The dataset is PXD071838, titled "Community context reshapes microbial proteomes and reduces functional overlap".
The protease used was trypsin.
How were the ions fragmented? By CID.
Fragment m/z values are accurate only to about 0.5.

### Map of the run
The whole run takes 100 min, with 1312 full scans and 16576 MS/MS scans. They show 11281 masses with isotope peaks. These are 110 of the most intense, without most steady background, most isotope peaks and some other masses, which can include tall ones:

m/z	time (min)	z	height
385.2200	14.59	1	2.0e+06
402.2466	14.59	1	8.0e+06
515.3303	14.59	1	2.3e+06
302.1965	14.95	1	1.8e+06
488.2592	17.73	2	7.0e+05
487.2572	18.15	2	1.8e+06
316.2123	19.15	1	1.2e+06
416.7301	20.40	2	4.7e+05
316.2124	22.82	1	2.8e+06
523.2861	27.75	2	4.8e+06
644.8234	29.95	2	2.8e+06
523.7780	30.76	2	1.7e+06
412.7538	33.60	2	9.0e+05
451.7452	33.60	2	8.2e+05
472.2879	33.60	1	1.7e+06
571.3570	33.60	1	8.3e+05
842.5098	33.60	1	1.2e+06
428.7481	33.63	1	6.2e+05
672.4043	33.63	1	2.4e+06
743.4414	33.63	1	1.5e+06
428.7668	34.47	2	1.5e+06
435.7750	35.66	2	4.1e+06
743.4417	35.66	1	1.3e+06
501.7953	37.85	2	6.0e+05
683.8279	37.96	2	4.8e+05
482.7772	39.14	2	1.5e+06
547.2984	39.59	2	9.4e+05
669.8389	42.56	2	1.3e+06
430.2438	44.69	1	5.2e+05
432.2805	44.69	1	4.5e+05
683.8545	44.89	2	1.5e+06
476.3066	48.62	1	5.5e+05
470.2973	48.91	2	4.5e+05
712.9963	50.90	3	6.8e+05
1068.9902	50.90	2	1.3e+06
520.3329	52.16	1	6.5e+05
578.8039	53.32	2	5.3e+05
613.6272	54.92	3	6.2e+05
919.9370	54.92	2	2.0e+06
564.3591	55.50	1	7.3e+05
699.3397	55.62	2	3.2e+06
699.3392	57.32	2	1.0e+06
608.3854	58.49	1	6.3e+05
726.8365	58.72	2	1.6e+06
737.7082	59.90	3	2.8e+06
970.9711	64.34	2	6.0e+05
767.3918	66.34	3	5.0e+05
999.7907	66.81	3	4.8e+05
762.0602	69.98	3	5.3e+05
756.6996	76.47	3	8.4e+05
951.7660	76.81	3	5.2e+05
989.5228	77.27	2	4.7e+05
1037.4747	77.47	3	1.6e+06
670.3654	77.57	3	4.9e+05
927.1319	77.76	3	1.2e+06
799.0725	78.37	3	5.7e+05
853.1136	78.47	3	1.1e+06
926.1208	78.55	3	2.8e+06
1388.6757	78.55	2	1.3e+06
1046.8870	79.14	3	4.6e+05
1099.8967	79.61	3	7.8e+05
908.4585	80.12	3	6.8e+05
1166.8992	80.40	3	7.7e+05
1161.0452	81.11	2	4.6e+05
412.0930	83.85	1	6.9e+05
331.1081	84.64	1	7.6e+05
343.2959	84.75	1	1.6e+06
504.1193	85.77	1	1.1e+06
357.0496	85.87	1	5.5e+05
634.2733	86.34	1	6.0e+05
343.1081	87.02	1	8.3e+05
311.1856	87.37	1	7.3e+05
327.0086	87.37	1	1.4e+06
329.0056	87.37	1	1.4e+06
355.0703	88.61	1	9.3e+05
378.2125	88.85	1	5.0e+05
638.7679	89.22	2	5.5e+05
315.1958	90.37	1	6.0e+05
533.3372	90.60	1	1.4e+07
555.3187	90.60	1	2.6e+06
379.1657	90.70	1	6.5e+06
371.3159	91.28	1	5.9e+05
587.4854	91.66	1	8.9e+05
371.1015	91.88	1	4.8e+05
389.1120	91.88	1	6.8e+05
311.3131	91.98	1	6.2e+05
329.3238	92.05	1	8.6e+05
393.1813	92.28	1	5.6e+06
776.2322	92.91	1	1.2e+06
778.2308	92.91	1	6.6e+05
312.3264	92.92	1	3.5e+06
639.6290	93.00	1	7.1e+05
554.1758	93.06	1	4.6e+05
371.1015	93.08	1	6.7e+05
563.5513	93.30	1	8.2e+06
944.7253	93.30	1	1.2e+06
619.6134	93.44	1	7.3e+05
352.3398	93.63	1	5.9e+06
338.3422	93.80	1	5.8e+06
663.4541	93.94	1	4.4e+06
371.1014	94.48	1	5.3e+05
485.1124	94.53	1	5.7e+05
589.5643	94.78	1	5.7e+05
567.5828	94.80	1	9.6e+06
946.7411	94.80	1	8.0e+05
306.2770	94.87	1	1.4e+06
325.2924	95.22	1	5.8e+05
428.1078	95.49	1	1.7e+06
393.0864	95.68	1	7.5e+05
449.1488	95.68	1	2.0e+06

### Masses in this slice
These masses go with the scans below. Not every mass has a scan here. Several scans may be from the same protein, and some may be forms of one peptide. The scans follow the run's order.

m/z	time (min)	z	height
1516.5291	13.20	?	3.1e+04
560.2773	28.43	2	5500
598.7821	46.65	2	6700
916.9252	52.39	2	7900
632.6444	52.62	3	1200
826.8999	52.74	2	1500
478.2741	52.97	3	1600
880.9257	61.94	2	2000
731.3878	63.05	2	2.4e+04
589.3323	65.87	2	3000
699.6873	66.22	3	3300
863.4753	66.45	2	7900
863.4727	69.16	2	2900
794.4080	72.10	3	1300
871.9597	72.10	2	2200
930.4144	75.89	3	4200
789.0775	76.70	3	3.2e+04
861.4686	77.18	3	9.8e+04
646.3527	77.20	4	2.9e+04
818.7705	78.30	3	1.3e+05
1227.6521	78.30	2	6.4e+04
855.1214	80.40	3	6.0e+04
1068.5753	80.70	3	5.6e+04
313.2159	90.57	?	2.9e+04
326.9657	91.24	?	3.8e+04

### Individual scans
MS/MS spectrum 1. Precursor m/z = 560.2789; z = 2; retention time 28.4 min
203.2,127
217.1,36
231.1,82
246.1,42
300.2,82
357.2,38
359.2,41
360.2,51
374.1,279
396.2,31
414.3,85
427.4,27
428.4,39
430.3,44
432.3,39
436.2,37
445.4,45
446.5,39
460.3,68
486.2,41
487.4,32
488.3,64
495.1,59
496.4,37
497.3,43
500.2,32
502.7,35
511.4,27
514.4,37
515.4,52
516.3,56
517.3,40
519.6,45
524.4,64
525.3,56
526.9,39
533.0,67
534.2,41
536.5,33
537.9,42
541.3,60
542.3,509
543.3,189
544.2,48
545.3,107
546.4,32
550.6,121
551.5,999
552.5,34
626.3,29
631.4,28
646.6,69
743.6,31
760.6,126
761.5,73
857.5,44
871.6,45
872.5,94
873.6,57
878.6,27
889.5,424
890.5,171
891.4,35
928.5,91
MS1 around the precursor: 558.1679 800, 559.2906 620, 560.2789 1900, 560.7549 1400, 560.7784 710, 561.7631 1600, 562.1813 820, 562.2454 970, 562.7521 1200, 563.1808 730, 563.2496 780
Marked peaks:
y2 +AR 246.1
y3 +I 359.2
y4 +A 430.3
y5 +D 545.3
y6 +T 646.6
y7 +N 760.6
y8 +E 889.5
b2 +MV 231.1
b3 +E 360.2
y8-H2O 871.6
y8-NH3 872.5
b8-NH3 857.5
b9-NH3 928.5
a2 203.2
p-H2O++ 551.5
y5 13C 546.4
y8-NH3 13C 873.6
y8 13C 890.5
Matches:
  MVENTDAIAR: 99%
From: Putative endopeptidase (SAMN02745229_03745, A0A1M6EM26, Butyrivibrio fibrisolvens)

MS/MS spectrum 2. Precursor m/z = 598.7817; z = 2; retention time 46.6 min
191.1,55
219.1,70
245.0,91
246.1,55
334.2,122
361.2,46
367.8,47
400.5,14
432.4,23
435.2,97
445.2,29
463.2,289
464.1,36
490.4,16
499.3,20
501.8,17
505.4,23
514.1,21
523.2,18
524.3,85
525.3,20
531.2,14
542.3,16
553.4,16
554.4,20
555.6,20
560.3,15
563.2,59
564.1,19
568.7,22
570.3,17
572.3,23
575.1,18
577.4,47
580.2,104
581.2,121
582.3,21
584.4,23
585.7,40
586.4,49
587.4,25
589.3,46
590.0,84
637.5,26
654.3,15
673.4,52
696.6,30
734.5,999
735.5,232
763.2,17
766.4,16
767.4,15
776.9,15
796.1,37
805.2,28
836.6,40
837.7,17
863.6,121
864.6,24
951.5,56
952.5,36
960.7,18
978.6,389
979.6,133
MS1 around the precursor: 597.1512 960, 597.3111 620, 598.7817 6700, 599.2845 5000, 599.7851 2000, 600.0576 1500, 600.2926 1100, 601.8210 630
Marked peaks:
y3 +DAR 361.2
y4 +Y 524.3
y5 +I 637.5
y6 +P 734.5
y6++ 367.8
y7 +E 863.6
y7++ 432.4
y8 +D 978.6
b2 +AF 219.1
b3 +D 334.2
b4 +E 463.2
b5 +P 560.3
b6 +I 673.4
b7 +Y 836.6
b8 +D 951.5
b4-H2O 445.2
a2 191.1
a4 435.2
p-H2O++ 590.0
b4 13C 464.1
y4 13C 525.3
y6 13C 735.5
b7 13C 837.7
y7 13C 864.6
b8 13C 952.5
y8 13C 979.6
Matches:
  AFDEPIYDAR: 99%
From: Uracil permease (SAMN02745229_02780, A0A1M5ZWP0, Butyrivibrio fibrisolvens)

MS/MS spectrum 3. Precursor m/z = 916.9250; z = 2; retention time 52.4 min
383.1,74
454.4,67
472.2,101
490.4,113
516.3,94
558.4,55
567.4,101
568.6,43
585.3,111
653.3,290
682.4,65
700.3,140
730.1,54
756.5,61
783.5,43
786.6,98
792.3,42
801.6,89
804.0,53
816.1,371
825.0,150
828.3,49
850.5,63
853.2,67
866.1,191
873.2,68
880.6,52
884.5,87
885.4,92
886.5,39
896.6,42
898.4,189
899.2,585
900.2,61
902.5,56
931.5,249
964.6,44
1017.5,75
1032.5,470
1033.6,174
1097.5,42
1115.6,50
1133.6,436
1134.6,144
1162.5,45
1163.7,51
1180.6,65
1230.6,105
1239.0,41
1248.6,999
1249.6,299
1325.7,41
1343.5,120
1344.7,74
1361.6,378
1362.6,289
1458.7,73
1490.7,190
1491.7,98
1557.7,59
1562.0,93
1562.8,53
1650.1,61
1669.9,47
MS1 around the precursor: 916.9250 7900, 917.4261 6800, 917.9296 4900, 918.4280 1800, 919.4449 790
Marked peaks:
y4 490.4
y5 +Y 653.3
y7 +DY 931.5
y8 +T 1032.5
y9 +T 1133.6
y10 +D 1248.6
y11 +L 1361.6
y12 +E 1490.7
y13 +A 1562.0
y14++ +S 825.0
b5 472.2
b6 +L 585.3
b7 +D 700.3
b8 +T 801.6
b9 +T 902.5
b10 +D 1017.5
b11 +Y 1180.6
b12 +Y 1343.5
b13 +D 1458.7
b14 +V 1557.7
y9-H2O 1115.6
y10-H2O 1230.6
b5-H2O 454.4
b7-H2O 682.4
b8-H2O 783.5
b9-H2O 884.5
b11-H2O 1162.5
b12-H2O 1325.7
b6-H2O or y9++ 567.4
y6 or y14-H2O++ 816.1
y8 13C 1033.6
y9 13C 1134.6
y10 13C 1249.6
y11 13C 1362.6
y12 13C 1491.7
y13 13C 1562.8
Matches:
  IASAELDTTDYYDVEK: 99%
From: Putative endopeptidase (SAMN02745229_03745, A0A1M6EM26, Butyrivibrio fibrisolvens)

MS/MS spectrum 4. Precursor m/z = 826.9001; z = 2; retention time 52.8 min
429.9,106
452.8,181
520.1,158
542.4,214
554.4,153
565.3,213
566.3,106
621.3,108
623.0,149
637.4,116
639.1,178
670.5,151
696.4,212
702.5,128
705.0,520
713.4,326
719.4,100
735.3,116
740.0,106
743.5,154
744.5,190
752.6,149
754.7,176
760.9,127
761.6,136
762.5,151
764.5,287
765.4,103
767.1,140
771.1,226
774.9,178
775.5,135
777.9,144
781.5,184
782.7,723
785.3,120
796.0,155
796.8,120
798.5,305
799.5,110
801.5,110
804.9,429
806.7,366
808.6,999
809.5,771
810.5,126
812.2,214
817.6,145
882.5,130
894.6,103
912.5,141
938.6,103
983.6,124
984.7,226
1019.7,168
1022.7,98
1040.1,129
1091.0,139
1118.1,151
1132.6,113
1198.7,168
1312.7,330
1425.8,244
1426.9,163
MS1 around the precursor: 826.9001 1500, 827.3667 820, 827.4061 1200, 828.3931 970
Marked peaks:
y5 565.3
y6 +M 696.4
y7 +W 882.5
y8 +T 983.6
y10 +SQ 1198.7
y11 +N 1312.7
y12 +I 1425.8
y12++ 713.4
b5 542.4
b6 +Q 670.5
y5 13C 566.3
y12 13C 1426.9
Matches:
  NIINSQTWMSETTK: 99%
From: Putative endopeptidase (SAMN02745229_03745, A0A1M6EM26, Butyrivibrio fibrisolvens)

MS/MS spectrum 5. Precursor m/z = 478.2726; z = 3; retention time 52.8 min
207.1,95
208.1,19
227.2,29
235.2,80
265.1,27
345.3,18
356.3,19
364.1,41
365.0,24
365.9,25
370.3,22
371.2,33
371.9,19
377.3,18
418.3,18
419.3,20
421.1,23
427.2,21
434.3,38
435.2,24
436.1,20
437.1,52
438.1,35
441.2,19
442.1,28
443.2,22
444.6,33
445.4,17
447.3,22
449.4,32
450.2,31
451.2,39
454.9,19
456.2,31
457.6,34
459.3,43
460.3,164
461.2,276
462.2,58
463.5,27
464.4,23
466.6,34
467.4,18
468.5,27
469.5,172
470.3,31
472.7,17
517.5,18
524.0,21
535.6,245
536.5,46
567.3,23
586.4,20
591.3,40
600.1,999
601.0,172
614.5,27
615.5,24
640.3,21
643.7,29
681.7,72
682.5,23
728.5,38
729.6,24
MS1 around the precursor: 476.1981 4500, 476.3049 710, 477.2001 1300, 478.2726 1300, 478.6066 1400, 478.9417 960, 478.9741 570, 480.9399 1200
Marked peaks:
y10++ 535.6
y11++ +E 600.1
b2 +AY 235.2
b3 +E 364.1
a2 207.1
Matches:
  AYELSLLGKPVDK: 65%
From: Putative endopeptidase (SAMN02745229_03745, A0A1M6EM26, Butyrivibrio fibrisolvens), if the peptide is right

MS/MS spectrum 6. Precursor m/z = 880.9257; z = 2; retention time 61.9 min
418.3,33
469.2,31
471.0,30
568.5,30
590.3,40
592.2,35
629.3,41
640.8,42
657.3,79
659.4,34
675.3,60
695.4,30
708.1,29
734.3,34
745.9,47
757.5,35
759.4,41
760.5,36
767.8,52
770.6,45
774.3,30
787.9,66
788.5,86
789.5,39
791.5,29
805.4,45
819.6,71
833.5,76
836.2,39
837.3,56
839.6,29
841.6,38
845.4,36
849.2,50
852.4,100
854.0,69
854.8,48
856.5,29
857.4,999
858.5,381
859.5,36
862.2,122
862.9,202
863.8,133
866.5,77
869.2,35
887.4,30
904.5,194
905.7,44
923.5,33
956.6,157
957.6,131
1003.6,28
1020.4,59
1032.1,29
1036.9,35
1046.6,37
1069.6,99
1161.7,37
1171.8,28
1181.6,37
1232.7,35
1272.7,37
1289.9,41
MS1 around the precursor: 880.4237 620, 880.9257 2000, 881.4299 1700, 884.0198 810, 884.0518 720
Marked peaks:
y4 418.3
y6 +GD 590.3
y9 +PGL 857.4
y10 +V 956.6
y11 +I 1069.6
y12 +Y 1232.7
b7 805.4
b8 +V 904.5
b11 +PGL 1171.8
y13-NH3 1272.7
b6-NH3 675.3
b7-NH3 788.5
b8-NH3 887.4
b7-NH3 13C 789.5
y9 13C 858.5
Matches:
  LNEN(deam)GYIVPGLGDAGDR: 85%
  LN(deam)ENGYIVPGLGDAGDR: 10%
From: Uracil phosphoribosyltransferase (upp, A0A1M5XXG7, Butyrivibrio fibrisolvens)

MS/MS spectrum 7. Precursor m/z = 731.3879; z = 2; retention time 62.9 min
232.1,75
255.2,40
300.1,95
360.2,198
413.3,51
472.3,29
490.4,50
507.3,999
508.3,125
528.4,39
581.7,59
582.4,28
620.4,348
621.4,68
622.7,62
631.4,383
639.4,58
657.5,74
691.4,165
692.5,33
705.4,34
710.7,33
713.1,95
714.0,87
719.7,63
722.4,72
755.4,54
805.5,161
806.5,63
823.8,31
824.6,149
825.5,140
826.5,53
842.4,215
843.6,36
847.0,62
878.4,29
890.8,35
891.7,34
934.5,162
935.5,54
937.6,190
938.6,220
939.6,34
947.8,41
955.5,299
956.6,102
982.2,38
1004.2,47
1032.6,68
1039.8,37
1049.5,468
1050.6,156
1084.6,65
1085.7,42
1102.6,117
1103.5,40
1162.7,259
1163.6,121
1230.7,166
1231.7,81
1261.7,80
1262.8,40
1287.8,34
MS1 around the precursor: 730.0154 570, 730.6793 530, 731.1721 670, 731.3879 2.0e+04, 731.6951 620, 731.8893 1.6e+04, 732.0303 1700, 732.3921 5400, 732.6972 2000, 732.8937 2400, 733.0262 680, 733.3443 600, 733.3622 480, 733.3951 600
Marked peaks:
y2 +GR 232.1
y3 +Q 360.2
y4 +F 507.3
y5 +I 620.4
y6 +A 691.4
y7 +N 805.5
y8 +E 934.5
y9 +D 1049.5
y10 +I 1162.7
y11 +V 1261.7
y11++ 631.4
b4 413.3
b5 +D 528.4
b6 +E 657.5
b8 +NA 842.4
b9 +I 955.5
b10 +F 1102.6
b11 +Q 1230.7
b12 +G 1287.8
b6-H2O 639.4
b8-H2O 824.6
b9-H2O 937.6
b9-NH3 938.6
b10-H2O 1084.6
p-H2O++ 722.4
y4 13C 508.3
y5 13C 621.4
y6 13C 692.5
y7 13C 806.5
b8 13C 843.6
y8 13C 935.5
b9-NH3 13C 939.6
b9 13C 956.6
y9 13C 1050.6
b10 13C 1103.5
y10 13C 1163.6
b11 13C 1231.7
y11 13C 1262.8
Matches:
  SIVIDENAIFQGR: 99%
From: Protein CcmA, bactofilin family (SAMN02745229_03041, A0A1M6AV33, Butyrivibrio fibrisolvens)

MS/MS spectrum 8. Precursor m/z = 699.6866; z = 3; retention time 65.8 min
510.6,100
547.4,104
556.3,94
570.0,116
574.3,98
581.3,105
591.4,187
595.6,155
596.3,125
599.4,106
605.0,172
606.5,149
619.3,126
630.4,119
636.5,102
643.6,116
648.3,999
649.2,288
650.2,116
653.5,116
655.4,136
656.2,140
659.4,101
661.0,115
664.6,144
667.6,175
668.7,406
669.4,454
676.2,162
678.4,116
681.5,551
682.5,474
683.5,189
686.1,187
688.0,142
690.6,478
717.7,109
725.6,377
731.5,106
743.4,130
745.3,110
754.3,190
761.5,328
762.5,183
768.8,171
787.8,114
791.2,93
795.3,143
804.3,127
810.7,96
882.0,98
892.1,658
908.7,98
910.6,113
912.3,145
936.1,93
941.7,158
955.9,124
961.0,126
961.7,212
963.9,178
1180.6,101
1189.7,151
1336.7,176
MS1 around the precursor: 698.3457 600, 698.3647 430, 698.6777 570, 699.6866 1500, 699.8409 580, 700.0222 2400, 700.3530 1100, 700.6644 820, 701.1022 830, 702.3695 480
Marked peaks:
y5 591.4
y6 +G 648.3
y7 +I 761.5
y8 +F 908.7
y13++ 731.5
b6 636.5
b9 +PDI 961.7
b11 +DI 1189.7
b11++ 595.6
b12 +F 1336.7
b12++ 668.7
b13++ +I 725.6
b14++ +G 754.3
y6-H2O 630.4
b6-NH3 619.3
y6 13C 649.2
y7 13C 762.5
Matches:
  AVQEAHPDIDIFIGTVDEK: 99%
From: Uracil phosphoribosyltransferase (upp, A0A1M5XXG7, Butyrivibrio fibrisolvens)

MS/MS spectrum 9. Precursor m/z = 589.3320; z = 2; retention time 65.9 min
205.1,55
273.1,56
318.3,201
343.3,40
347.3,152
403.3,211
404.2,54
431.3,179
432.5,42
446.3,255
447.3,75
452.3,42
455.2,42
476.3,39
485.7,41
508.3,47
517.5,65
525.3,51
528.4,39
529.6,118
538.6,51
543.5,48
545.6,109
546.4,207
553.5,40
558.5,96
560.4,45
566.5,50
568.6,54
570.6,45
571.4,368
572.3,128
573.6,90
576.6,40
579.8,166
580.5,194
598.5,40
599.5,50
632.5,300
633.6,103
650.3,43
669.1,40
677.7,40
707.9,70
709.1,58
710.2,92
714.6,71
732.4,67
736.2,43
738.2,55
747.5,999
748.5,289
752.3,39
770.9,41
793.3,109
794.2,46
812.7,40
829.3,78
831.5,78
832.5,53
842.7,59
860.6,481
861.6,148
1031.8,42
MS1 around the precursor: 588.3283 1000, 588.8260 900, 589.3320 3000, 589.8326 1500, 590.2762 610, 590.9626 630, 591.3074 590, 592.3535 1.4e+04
Marked peaks:
y3 +TAR 347.3
y4 +V 446.3
y5 +V 545.6
y6 +S 632.5
y7 +D 747.5
y8 +I 860.6
b3 +FGL 318.3
b4 +I 431.3
b5 +D 546.4
b7 +SV 732.4
b8 +V 831.5
y8-H2O 842.7
a4 403.3
p-H2O++ 580.5
b4 13C 432.5
y4 13C 447.3
y6 13C 633.6
y7 13C 748.5
b8 13C 832.5
y8 13C 861.6
Matches:
  FGLIDSVVTAR: 99%
From: ATP-dependent Clp protease proteolytic subunit (clpP, A0A1M6FKU8, Butyrivibrio fibrisolvens)

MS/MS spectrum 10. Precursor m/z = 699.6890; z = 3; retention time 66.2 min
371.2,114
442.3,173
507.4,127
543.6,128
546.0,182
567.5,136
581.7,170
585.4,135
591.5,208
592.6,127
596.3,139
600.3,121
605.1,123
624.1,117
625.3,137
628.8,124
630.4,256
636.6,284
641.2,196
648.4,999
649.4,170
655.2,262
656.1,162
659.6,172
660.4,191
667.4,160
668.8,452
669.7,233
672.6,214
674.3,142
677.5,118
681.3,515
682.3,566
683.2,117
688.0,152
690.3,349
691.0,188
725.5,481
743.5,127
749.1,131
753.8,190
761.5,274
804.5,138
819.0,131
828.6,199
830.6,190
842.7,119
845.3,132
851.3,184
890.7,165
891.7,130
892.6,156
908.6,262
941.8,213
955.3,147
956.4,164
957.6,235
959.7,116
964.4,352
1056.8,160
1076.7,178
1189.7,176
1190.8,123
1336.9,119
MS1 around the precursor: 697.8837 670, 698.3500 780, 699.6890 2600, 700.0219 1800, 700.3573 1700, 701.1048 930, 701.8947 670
Same precursor as scan 8 and at about the same time. Recurring here: that scan's b11, b12, b12++, b13++, y5, y6, y7 and y8.
Marked peaks:
y5 591.5
y6 +G 648.4
y7 +I 761.5
y8 +F 908.6
y17++ 964.4
b10 1076.7
b11 +I 1189.7
b12 +F 1336.9
b12++ 668.8
b13++ +I 725.5
b15++ +GT 804.5
y6-H2O 630.4
y7-H2O 743.5
y6 13C 649.4
b11 13C 1190.8
Matches:
  AVQEAHPDIDIFIGTVDEK: 99%
From: Uracil phosphoribosyltransferase (upp, A0A1M5XXG7, Butyrivibrio fibrisolvens)

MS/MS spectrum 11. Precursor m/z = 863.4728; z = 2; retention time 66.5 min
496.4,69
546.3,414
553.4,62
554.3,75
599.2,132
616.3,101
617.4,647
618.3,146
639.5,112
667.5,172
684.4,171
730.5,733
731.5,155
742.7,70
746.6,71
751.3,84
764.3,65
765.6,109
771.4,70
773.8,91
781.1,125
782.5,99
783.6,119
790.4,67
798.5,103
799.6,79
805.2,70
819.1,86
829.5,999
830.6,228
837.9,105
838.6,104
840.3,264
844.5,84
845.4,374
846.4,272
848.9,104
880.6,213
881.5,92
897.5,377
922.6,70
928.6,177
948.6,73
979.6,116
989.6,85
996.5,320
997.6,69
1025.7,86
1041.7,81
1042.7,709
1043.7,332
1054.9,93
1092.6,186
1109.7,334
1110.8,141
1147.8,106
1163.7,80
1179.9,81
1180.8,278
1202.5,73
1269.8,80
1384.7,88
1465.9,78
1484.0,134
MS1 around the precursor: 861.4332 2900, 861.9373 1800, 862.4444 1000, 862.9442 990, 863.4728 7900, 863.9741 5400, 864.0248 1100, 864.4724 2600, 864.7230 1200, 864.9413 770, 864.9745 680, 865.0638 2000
Marked peaks:
y5 546.3
y6 +A 617.4
y7 +I 730.5
y8 +V 829.5
y9 +V 928.6
y10 +N 1042.7
y12 +NI 1269.8
y13 +D 1384.7
y14 +V 1484.0
y14++ 742.7
b6 684.4
b7 +N 798.5
b8 +V 897.5
b9 +V 996.5
b10 +I 1109.7
b11 +A 1180.8
b5-H2O 553.4
b5-NH3 554.3
b6-NH3 667.5
b8-NH3 880.6
b9-NH3 979.6
b10-NH3 1092.6
b11-NH3 1163.7
y6 13C 618.3
y7 13C 731.5
y8 13C 830.6
b8-NH3 13C 881.5
b9 13C 997.6
y10 13C 1043.7
b10 13C 1110.8
Matches:
  IEVDNINVVIAN(deam)GINK: 85%
  IEVDNINVVIANGIN(deam)K: 10%
From: YCII-related domain-containing protein (SAMN02745229_00463, A0A1M5T1F7, Butyrivibrio fibrisolvens)

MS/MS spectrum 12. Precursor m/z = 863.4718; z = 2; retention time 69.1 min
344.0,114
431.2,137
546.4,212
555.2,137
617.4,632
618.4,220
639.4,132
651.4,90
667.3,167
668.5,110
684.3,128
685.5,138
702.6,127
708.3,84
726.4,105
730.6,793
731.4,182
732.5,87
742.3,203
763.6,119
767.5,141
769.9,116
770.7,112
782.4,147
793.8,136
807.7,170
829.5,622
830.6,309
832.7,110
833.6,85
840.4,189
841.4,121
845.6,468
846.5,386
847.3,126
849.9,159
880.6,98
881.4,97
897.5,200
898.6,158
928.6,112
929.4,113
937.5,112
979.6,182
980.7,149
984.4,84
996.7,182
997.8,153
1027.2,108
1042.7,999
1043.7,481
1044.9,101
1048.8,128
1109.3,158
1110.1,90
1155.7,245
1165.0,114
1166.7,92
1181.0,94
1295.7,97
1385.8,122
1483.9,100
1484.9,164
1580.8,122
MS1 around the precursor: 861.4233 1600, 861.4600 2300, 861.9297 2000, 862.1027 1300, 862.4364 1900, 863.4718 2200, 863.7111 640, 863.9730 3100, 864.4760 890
Same precursor as scan 11, but 3 min later. Shared peaks include scan 11's b9, y5, y6, y7, y8, y9, y10 and y14.
Marked peaks:
y4 431.2
y5 +N(deam) 546.4
y6 +A 617.4
y7 +I 730.6
y8 +V 829.5
y9 +V 928.6
y10 +N 1042.7
y11 +I 1155.7
y14 +VDN 1483.9
b6 684.3
b8 +NV 897.5
b9 +V 996.7
b12 +IAN(deam) 1295.7
b6-NH3 667.3
b8-NH3 880.6
b9-NH3 979.6
y6 13C 618.4
y7 13C 731.4
y8 13C 830.6
y10 13C 1043.7
Matches:
  IEVDNINVVIAN(deam)GINK: 98%
From: YCII-related domain-containing protein (SAMN02745229_00463, A0A1M5T1F7, Butyrivibrio fibrisolvens)

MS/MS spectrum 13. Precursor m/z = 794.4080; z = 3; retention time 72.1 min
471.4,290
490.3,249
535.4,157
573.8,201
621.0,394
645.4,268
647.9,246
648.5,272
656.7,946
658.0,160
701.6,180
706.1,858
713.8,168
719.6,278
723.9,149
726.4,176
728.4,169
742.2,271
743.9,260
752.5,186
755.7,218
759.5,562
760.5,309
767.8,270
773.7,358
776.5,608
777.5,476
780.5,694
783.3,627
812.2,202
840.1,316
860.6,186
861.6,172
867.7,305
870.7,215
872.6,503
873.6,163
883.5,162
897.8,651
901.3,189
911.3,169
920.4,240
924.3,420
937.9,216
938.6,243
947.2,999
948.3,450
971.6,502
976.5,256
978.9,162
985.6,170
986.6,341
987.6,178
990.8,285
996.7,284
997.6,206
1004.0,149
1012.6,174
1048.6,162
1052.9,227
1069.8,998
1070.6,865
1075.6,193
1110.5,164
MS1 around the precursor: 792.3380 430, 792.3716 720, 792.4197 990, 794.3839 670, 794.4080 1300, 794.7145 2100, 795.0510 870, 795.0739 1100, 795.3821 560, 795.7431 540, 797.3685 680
Marked peaks:
y17++ 840.1
y18++ +D 897.8
y20++ +VV 996.7
y21++ +F 1069.8
b12++ 645.4
b18++ 867.7
b19++ +I 924.3
b8 or y19++ 947.2
Matches:
  EIFVVDPM(ox)LATGGSSAAAIQM(ox)LK: 90%
From: Uracil phosphoribosyltransferase (upp, A0A1M5XXG7, Butyrivibrio fibrisolvens)

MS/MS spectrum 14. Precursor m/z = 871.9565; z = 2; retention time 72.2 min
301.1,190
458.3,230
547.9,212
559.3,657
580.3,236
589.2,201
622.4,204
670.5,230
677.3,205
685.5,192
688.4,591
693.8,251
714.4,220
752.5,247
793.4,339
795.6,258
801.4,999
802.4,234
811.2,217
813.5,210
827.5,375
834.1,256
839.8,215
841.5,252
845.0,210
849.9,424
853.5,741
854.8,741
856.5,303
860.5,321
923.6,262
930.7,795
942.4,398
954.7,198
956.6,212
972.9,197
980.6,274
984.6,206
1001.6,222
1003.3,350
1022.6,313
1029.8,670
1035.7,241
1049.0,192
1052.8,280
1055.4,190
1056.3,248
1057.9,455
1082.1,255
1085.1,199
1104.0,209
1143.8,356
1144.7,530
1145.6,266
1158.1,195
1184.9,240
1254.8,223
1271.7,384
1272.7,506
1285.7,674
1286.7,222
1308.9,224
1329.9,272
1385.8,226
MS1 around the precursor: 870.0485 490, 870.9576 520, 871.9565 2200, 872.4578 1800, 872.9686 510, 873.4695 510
Marked peaks:
y4 458.3
y5 +T 559.3
y6 +E 688.4
y7 +I 801.4
y8 +E 930.7
y9 +V 1029.8
y10 +D 1144.7
y11 +Q 1272.7
y12 +L 1385.8
y12++ 693.8
b6 714.4
b7 +V 813.5
b8 +E 942.4
b11 +IET 1285.7
y6-H2O 670.5
b7-H2O 795.6
y7 13C 802.4
y10 13C 1145.6
b11 13C 1286.7
Matches:
  DLELQDVEIETPITK: 99%
From: Uracil phosphoribosyltransferase (upp, A0A1M5XXG7, Butyrivibrio fibrisolvens)

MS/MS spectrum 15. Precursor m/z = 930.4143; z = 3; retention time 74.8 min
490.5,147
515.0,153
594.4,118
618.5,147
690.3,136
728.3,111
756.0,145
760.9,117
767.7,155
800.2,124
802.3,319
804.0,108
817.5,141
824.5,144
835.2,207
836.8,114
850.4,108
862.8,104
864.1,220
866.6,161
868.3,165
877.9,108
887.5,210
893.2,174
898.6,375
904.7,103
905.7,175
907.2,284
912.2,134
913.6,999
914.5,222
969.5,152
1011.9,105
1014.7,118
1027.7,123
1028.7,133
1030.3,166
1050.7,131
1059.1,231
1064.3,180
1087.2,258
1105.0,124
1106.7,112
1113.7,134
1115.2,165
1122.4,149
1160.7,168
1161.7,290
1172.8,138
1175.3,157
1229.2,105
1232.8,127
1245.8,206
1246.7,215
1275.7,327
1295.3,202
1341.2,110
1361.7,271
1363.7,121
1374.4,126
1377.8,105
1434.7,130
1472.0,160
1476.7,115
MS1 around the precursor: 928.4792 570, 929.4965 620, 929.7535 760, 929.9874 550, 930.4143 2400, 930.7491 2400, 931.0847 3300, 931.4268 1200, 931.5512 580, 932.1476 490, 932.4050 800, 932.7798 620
Marked peaks: nothing assigned
Matches: unidentified

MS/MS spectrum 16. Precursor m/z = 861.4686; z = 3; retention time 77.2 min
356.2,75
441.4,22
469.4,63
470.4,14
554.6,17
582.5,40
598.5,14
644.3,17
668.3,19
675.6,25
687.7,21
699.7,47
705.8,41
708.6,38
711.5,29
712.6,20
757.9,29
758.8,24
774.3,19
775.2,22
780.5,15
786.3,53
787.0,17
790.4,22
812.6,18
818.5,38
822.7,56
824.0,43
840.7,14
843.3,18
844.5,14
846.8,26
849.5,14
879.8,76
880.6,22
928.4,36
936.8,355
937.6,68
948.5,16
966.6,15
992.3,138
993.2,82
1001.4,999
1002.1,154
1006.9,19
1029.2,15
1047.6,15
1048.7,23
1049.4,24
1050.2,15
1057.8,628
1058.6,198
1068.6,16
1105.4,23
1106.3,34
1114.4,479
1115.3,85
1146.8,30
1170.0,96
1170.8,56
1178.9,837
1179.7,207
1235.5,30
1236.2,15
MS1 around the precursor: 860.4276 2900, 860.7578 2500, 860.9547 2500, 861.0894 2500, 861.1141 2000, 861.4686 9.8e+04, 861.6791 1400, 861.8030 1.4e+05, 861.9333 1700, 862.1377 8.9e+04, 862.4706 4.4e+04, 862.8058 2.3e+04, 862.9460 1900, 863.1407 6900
Marked peaks:
y12++ 708.6
y13++ +V 757.9
y14++ +E 822.7
y15++ +N 879.8
y16++ +N 936.8
y17++ +E 1001.4
y19++ +LI 1114.4
y20++ +E 1178.9
y21++ +I 1235.5
b3 +IIE 356.2
b4 +L 469.4
b5 +I 582.5
b6 +E 711.5
y17-H2O++ 992.3
a4 441.4
y9 or y18++ 1057.8
y20-H2O++ or y20-NH3++ 1170.0
b4 13C 470.4
Matches:
  IIELIENNEVETQEQLADLLKK: 99%
From: Arginine repressor (argR, A0A1M6CFT7, Butyrivibrio fibrisolvens)

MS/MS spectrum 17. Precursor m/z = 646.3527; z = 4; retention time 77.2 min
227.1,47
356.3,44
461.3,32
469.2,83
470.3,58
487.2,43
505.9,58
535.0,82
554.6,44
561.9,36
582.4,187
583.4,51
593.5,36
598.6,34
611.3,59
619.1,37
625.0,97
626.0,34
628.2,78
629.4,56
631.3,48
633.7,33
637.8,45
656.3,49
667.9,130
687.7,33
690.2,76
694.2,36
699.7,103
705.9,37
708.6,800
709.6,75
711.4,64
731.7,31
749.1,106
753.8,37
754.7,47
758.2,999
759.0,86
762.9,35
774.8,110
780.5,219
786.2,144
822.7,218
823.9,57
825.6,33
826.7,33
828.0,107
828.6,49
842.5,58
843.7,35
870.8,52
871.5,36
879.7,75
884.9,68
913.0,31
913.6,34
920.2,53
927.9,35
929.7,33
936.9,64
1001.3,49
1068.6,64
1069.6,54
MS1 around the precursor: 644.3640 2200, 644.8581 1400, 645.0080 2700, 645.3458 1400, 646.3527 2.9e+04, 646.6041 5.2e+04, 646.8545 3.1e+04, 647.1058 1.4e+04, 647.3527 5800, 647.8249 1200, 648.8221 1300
Same neutral mass as scan 16, at another charge and at about the same time. Recurring here: that scan's b3, b4, b5, b6, y12++, y13++, y14++ and y15++.
Marked peaks:
y12++ 708.6
y13++ +V 758.2
y14++ +E 822.7
y15++ +N 879.7
y16+++ +N 625.0
y17+++ +E 667.9
y20+++ +ELI 786.2
b2 +II 227.1
b3 +E 356.3
b4 +L 469.2
b5 +I 582.4
b6 +E 711.4
b7 +N 825.6
b9 +NE 1068.6
b9++ 535.0
b14++ 828.0
y13-H2O++ 749.1
b5 13C 583.4
b9 13C 1069.6
Matches:
  IIELIENNEVETQEQLADLLKK: 99%
From: Arginine repressor (argR, A0A1M6CFT7, Butyrivibrio fibrisolvens)

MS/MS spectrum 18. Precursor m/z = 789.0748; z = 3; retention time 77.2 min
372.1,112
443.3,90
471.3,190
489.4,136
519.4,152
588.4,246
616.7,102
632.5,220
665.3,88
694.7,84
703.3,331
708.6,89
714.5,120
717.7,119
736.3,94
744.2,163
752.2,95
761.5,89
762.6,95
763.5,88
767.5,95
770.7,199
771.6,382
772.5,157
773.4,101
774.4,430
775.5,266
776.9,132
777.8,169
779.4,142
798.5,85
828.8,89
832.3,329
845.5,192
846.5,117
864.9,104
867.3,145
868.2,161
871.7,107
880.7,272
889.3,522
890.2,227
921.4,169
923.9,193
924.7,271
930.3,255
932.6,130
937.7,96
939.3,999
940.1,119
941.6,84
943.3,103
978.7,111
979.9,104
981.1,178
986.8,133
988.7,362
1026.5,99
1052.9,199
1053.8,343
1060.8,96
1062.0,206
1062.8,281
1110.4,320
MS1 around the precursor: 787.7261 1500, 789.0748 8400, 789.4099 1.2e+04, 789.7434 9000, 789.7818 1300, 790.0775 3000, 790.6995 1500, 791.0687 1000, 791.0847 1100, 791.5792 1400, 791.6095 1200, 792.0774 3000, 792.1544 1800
Against scan 13, this peptide measures about 16.00 Da lighter. Recurring here: that scan's b19++. Moved by the same mass, divided by the ion's charge: that scan's y20++ to 988.7, y21++ to 1062.0.
Marked peaks:
y4 519.4
y5 +I 632.5
y7 +AA 774.4
y8 +A 845.5
y9 +S 932.6
y18++ 889.3
y19++ +V 939.3
y20++ +V 988.7
y21++ +F 1062.0
b4 489.4
b5 +V 588.4
b14++ 717.7
b19++ 923.9
b21++ +QM 1053.8
b22++ +L 1110.4
b4-H2O 471.3
y6 or b6 703.3
y17++ or b17++ 832.3
y7 13C 775.5
y8 13C 846.5
Matches:
  EIFVVDPM(ox)LATGGSSAAAIQMLK: 99%
From: Uracil phosphoribosyltransferase (upp, A0A1M5XXG7, Butyrivibrio fibrisolvens)

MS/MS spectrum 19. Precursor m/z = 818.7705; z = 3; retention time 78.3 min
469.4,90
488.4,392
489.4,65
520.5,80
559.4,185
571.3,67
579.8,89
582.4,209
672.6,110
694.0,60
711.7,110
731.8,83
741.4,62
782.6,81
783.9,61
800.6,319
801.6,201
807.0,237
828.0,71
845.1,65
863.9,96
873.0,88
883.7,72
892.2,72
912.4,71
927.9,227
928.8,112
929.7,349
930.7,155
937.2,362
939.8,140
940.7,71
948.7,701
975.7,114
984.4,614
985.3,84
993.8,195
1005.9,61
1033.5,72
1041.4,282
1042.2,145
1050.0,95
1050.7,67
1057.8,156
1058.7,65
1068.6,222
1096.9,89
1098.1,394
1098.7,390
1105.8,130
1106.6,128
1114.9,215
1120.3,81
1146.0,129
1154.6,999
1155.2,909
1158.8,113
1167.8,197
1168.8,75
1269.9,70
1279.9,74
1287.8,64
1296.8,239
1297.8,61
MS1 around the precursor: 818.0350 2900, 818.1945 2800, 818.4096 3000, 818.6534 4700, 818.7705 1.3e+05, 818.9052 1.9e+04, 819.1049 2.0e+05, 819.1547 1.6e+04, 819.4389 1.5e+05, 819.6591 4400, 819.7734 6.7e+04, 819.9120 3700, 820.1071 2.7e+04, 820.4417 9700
Relative to scan 17, this peptide measures about 128.09 Da lighter. The peaks in common include that scan's b4, b5, b9 and b14++. Moved by the same mass, divided by the ion's charge: that scan's y13++ to 694.0 (y12++ here).
Marked peaks:
y4 488.4
y5 +A 559.4
y6 +L 672.6
y7 +Q 800.6
y8 +E 929.7
y9 +Q 1057.8
y10 +T 1158.8
y10++ 579.8
y11 +E 1287.8
y12++ +V 694.0
y16++ 937.2
y17++ +I 993.8
y18++ +L 1050.0
y19++ +E 1114.9
b4 469.4
b5 +I 582.4
b9 1068.6
b10 +V 1167.8
b11 +E 1296.8
b14++ +TQE 828.0
b15++ +Q 892.2
b16++ +L 948.7
b17++ +A 984.4
b19++ +DL 1098.1
b20++ +L 1154.6
y7-H2O 782.6
y19-H2O++ 1105.8
b16-H2O++ or b8 939.8
y4 13C 489.4
y7 13C 801.6
y8 13C 930.7
y9 13C 1058.7
b10 13C 1168.8
b11 13C 1297.8
Matches:
  IIELIENNEVETQEQLADLLK: 99%
From: Arginine repressor (argR, A0A1M6CFT7, Butyrivibrio fibrisolvens)

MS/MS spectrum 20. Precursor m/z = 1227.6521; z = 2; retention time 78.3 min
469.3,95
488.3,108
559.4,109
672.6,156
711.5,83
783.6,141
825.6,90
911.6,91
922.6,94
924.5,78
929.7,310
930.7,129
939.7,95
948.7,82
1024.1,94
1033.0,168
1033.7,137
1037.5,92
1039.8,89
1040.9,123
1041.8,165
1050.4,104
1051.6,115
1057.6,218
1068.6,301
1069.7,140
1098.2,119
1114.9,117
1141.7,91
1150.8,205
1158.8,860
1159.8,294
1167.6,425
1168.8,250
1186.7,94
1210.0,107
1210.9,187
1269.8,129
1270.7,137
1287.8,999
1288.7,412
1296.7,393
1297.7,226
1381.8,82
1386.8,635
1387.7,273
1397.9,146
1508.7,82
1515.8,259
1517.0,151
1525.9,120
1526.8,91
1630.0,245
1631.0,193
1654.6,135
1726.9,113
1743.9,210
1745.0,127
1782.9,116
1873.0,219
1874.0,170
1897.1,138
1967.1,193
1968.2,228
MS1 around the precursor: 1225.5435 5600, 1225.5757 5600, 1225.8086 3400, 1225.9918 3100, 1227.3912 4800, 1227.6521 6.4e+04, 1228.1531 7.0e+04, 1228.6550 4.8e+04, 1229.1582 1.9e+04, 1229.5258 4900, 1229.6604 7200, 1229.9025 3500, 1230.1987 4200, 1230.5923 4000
Same neutral mass as scan 19, at another charge and at about the same time. The peaks in common include that scan's b11, y4, y5, y6, y8, y9, y10 and y11.
Marked peaks:
y4 488.3
y5 +A 559.4
y6 +L 672.6
y8 +EQ 929.7
y9 +Q 1057.6
y10 +T 1158.8
y11 +E 1287.8
y12 +V 1386.8
y13 +E 1515.8
y14 +N 1630.0
y15 +N 1743.9
y16 +E 1873.0
b4 469.3
b6 +IE 711.5
b7 +N 825.6
b9 +NE 1068.6
b10 +V 1167.6
b11 +E 1296.7
b12 +T 1397.9
b13 +Q 1525.9
b15 +EQ 1782.9
b17 +LA 1967.1
y10-NH3 1141.7
y11-NH3 1270.7
y15-NH3 1726.9
b8-NH3 922.6
b9-NH3 1051.6
b13-NH3 1508.7
a8 or y8-H2O 911.6
y8 13C 930.7
b9 13C 1069.7
y10 13C 1159.8
y11 13C 1288.7
b11 13C 1297.7
y12 13C 1387.7
y13 13C 1517.0
b13 13C 1526.8
y14 13C 1631.0
y15 13C 1745.0
y16 13C 1874.0
b17 13C 1968.2
Matches:
  IIELIENNEVETQEQLADLLK: 99%
From: Arginine repressor (argR, A0A1M6CFT7, Butyrivibrio fibrisolvens)

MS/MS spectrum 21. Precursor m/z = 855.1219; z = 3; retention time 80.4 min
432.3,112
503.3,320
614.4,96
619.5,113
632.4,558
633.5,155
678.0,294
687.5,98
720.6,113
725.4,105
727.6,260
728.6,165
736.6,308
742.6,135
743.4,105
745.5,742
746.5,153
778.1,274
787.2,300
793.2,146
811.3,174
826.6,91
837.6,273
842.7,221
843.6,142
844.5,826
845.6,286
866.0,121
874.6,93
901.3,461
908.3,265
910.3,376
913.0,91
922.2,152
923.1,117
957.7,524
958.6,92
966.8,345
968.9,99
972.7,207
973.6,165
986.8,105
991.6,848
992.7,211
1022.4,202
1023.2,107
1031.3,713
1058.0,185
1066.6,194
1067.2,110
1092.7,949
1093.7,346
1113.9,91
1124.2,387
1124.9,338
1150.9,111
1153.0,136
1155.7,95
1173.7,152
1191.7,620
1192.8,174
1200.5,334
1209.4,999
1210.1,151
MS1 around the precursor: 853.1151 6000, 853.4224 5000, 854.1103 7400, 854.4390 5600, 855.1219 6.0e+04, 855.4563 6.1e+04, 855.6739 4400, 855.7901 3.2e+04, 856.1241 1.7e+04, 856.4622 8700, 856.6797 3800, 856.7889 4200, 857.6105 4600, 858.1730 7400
Marked peaks:
y4 432.3
y5 +A 503.3
y6 +E 632.4
y7 +I 745.5
y8 +V 844.5
y9 +F 991.6
y10 +T 1092.7
y11 +V 1191.7
b10 972.7
b15++ 736.6
b16++ +T 787.2
b18++ +FV 910.3
b19++ +I 966.8
b20++ +E 1031.3
b21++ +A 1066.6
b22++ +D 1124.2
b24++ +GL 1209.4
y6-H2O 614.4
y8-H2O 826.6
y11-H2O 1173.7
b7-H2O 725.4
b14-H2O++ 678.0
b16-H2O++ 778.1
b19-H2O++ 957.7
y6 13C 633.5
y7 13C 746.5
y8 13C 845.6
y9 13C 992.7
y10 13C 1093.7
y11 13C 1192.8
Matches:
  DKELASVSAAAESLVTFVIEADGLK: 99%
From: Alpha-N-arabinofuranosidase (SAMN02745229_03856, A0A1M6F6R8, Butyrivibrio fibrisolvens)

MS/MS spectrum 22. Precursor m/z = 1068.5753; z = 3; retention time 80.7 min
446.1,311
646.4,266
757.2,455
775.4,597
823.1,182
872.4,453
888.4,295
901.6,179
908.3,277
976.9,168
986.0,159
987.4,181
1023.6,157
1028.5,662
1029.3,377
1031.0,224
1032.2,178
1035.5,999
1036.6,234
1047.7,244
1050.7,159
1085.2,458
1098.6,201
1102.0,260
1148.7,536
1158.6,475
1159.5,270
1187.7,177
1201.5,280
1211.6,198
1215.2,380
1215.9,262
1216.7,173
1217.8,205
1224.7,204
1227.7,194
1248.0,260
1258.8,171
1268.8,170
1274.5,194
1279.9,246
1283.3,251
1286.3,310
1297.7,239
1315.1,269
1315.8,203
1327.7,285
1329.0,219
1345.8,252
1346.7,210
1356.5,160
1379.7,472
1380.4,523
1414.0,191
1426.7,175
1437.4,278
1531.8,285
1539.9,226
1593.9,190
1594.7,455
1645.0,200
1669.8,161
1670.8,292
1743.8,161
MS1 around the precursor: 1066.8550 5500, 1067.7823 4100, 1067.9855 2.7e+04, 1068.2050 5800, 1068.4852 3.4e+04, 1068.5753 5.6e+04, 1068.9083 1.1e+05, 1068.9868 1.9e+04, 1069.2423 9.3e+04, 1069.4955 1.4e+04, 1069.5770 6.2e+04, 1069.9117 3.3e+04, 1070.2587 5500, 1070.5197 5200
Marked peaks:
y4 446.1
y6 +AE 646.4
y7 +E 775.4
y8 +L 888.4
y9 +F 1035.5
y10 +L 1148.7
b8 901.6
b11 +NAT 1187.7
b13 +SA 1345.8
b15 +SV 1531.8
b16 +I 1645.0
b16++ 823.1
b17++ +V 872.4
b18++ +A 908.3
b20++ +QL 1028.5
b21++ +L 1085.2
b22++ +F 1158.6
b23++ +L 1215.2
b24++ +E 1279.9
b25++ +A 1315.1
b26++ +E 1379.7
b27++ +D 1437.4
y20-H2O++ 1050.7
b13-H2O 1327.7
y9 13C 1036.6
b13 13C 1346.7
Matches:
  IIFLGEEVNATSASVIVAQLLFLEAEDPSK: 90%
From: ATP-dependent Clp protease proteolytic subunit (clpP, A0A1M6FKU8, Butyrivibrio fibrisolvens)

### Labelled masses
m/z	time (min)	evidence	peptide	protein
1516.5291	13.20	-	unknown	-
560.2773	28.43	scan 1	MVENTDAIAR	Putative endopeptidase (A0A1M6EM26)
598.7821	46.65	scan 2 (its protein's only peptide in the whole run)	AFDEPIYDAR	Uracil permease (A0A1M5ZWP0) (rests on one peptide)
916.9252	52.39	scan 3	IASAELDTTDYYDVEK	Putative endopeptidase (A0A1M6EM26)
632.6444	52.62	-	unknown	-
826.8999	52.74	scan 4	NIINSQTWMSETTK	Putative endopeptidase (A0A1M6EM26)
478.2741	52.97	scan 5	AYELSLLGKPVDK (uncertain)	Putative endopeptidase (A0A1M6EM26), if the peptide is right
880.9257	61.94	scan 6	LNEN(deam)GYIVPGLGDAGDR (site uncertain)	upp
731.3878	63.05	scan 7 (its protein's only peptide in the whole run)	SIVIDENAIFQGR	Protein CcmA, bactofilin family (A0A1M6AV33) (rests on one peptide)
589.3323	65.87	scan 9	FGLIDSVVTAR	clpP
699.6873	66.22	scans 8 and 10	AVQEAHPDIDIFIGTVDEK	upp
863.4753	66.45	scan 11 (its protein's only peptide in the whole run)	IEVDNINVVIAN(deam)GINK (site uncertain)	YCII-related domain-containing protein (A0A1M5T1F7) (rests on one peptide)
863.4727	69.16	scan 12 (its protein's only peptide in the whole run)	IEVDNINVVIAN(deam)GINK	YCII-related domain-containing protein (A0A1M5T1F7) (rests on one peptide)
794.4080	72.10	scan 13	EIFVVDPM(ox)LATGGSSAAAIQM(ox)LK	upp
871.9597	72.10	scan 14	DLELQDVEIETPITK	upp
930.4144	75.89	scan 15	unknown	-
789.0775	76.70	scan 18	EIFVVDPM(ox)LATGGSSAAAIQMLK	upp
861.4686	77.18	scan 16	IIELIENNEVETQEQLADLLKK	argR
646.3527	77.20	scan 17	IIELIENNEVETQEQLADLLKK	argR
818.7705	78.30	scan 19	IIELIENNEVETQEQLADLLK	argR
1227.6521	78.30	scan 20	IIELIENNEVETQEQLADLLK	argR
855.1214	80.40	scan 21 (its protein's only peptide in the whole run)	DKELASVSAAAESLVTFVIEADGLK	Alpha-N-arabinofuranosidase (A0A1M6F6R8) (rests on one peptide)
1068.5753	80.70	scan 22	IIFLGEEVNATSASVIVAQLLFLEAEDPSK	clpP
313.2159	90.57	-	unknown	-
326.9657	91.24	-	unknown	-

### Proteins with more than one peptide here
- Scans 1, 3 and 4: 3 peptides of Putative endopeptidase (SAMN02745229_03745, A0A1M6EM26, Butyrivibrio fibrisolvens). These scans cover residues 233-242, 244-259 and 402-415 of its 685 residues. Scan 5 may belong here too.
- Scans 6, 8, 10, 13, 14 and 18: 4 peptides of Uracil phosphoribosyltransferase (upp, A0A1M5XXG7, Butyrivibrio fibrisolvens). These scans cover residues 47-61, 126-148 and 169-204 of its 209 residues.
- Scans 9 and 22: 2 peptides of ATP-dependent Clp protease proteolytic subunit (clpP, A0A1M6FKU8, Butyrivibrio fibrisolvens). These scans cover residues 29-58 and 183-193 of its 206 residues.
- Scans 16, 17, 19 and 20: 2 peptides of Arginine repressor (argR, A0A1M6CFT7, Butyrivibrio fibrisolvens). These scans cover residues 9-30 of its 148 residues.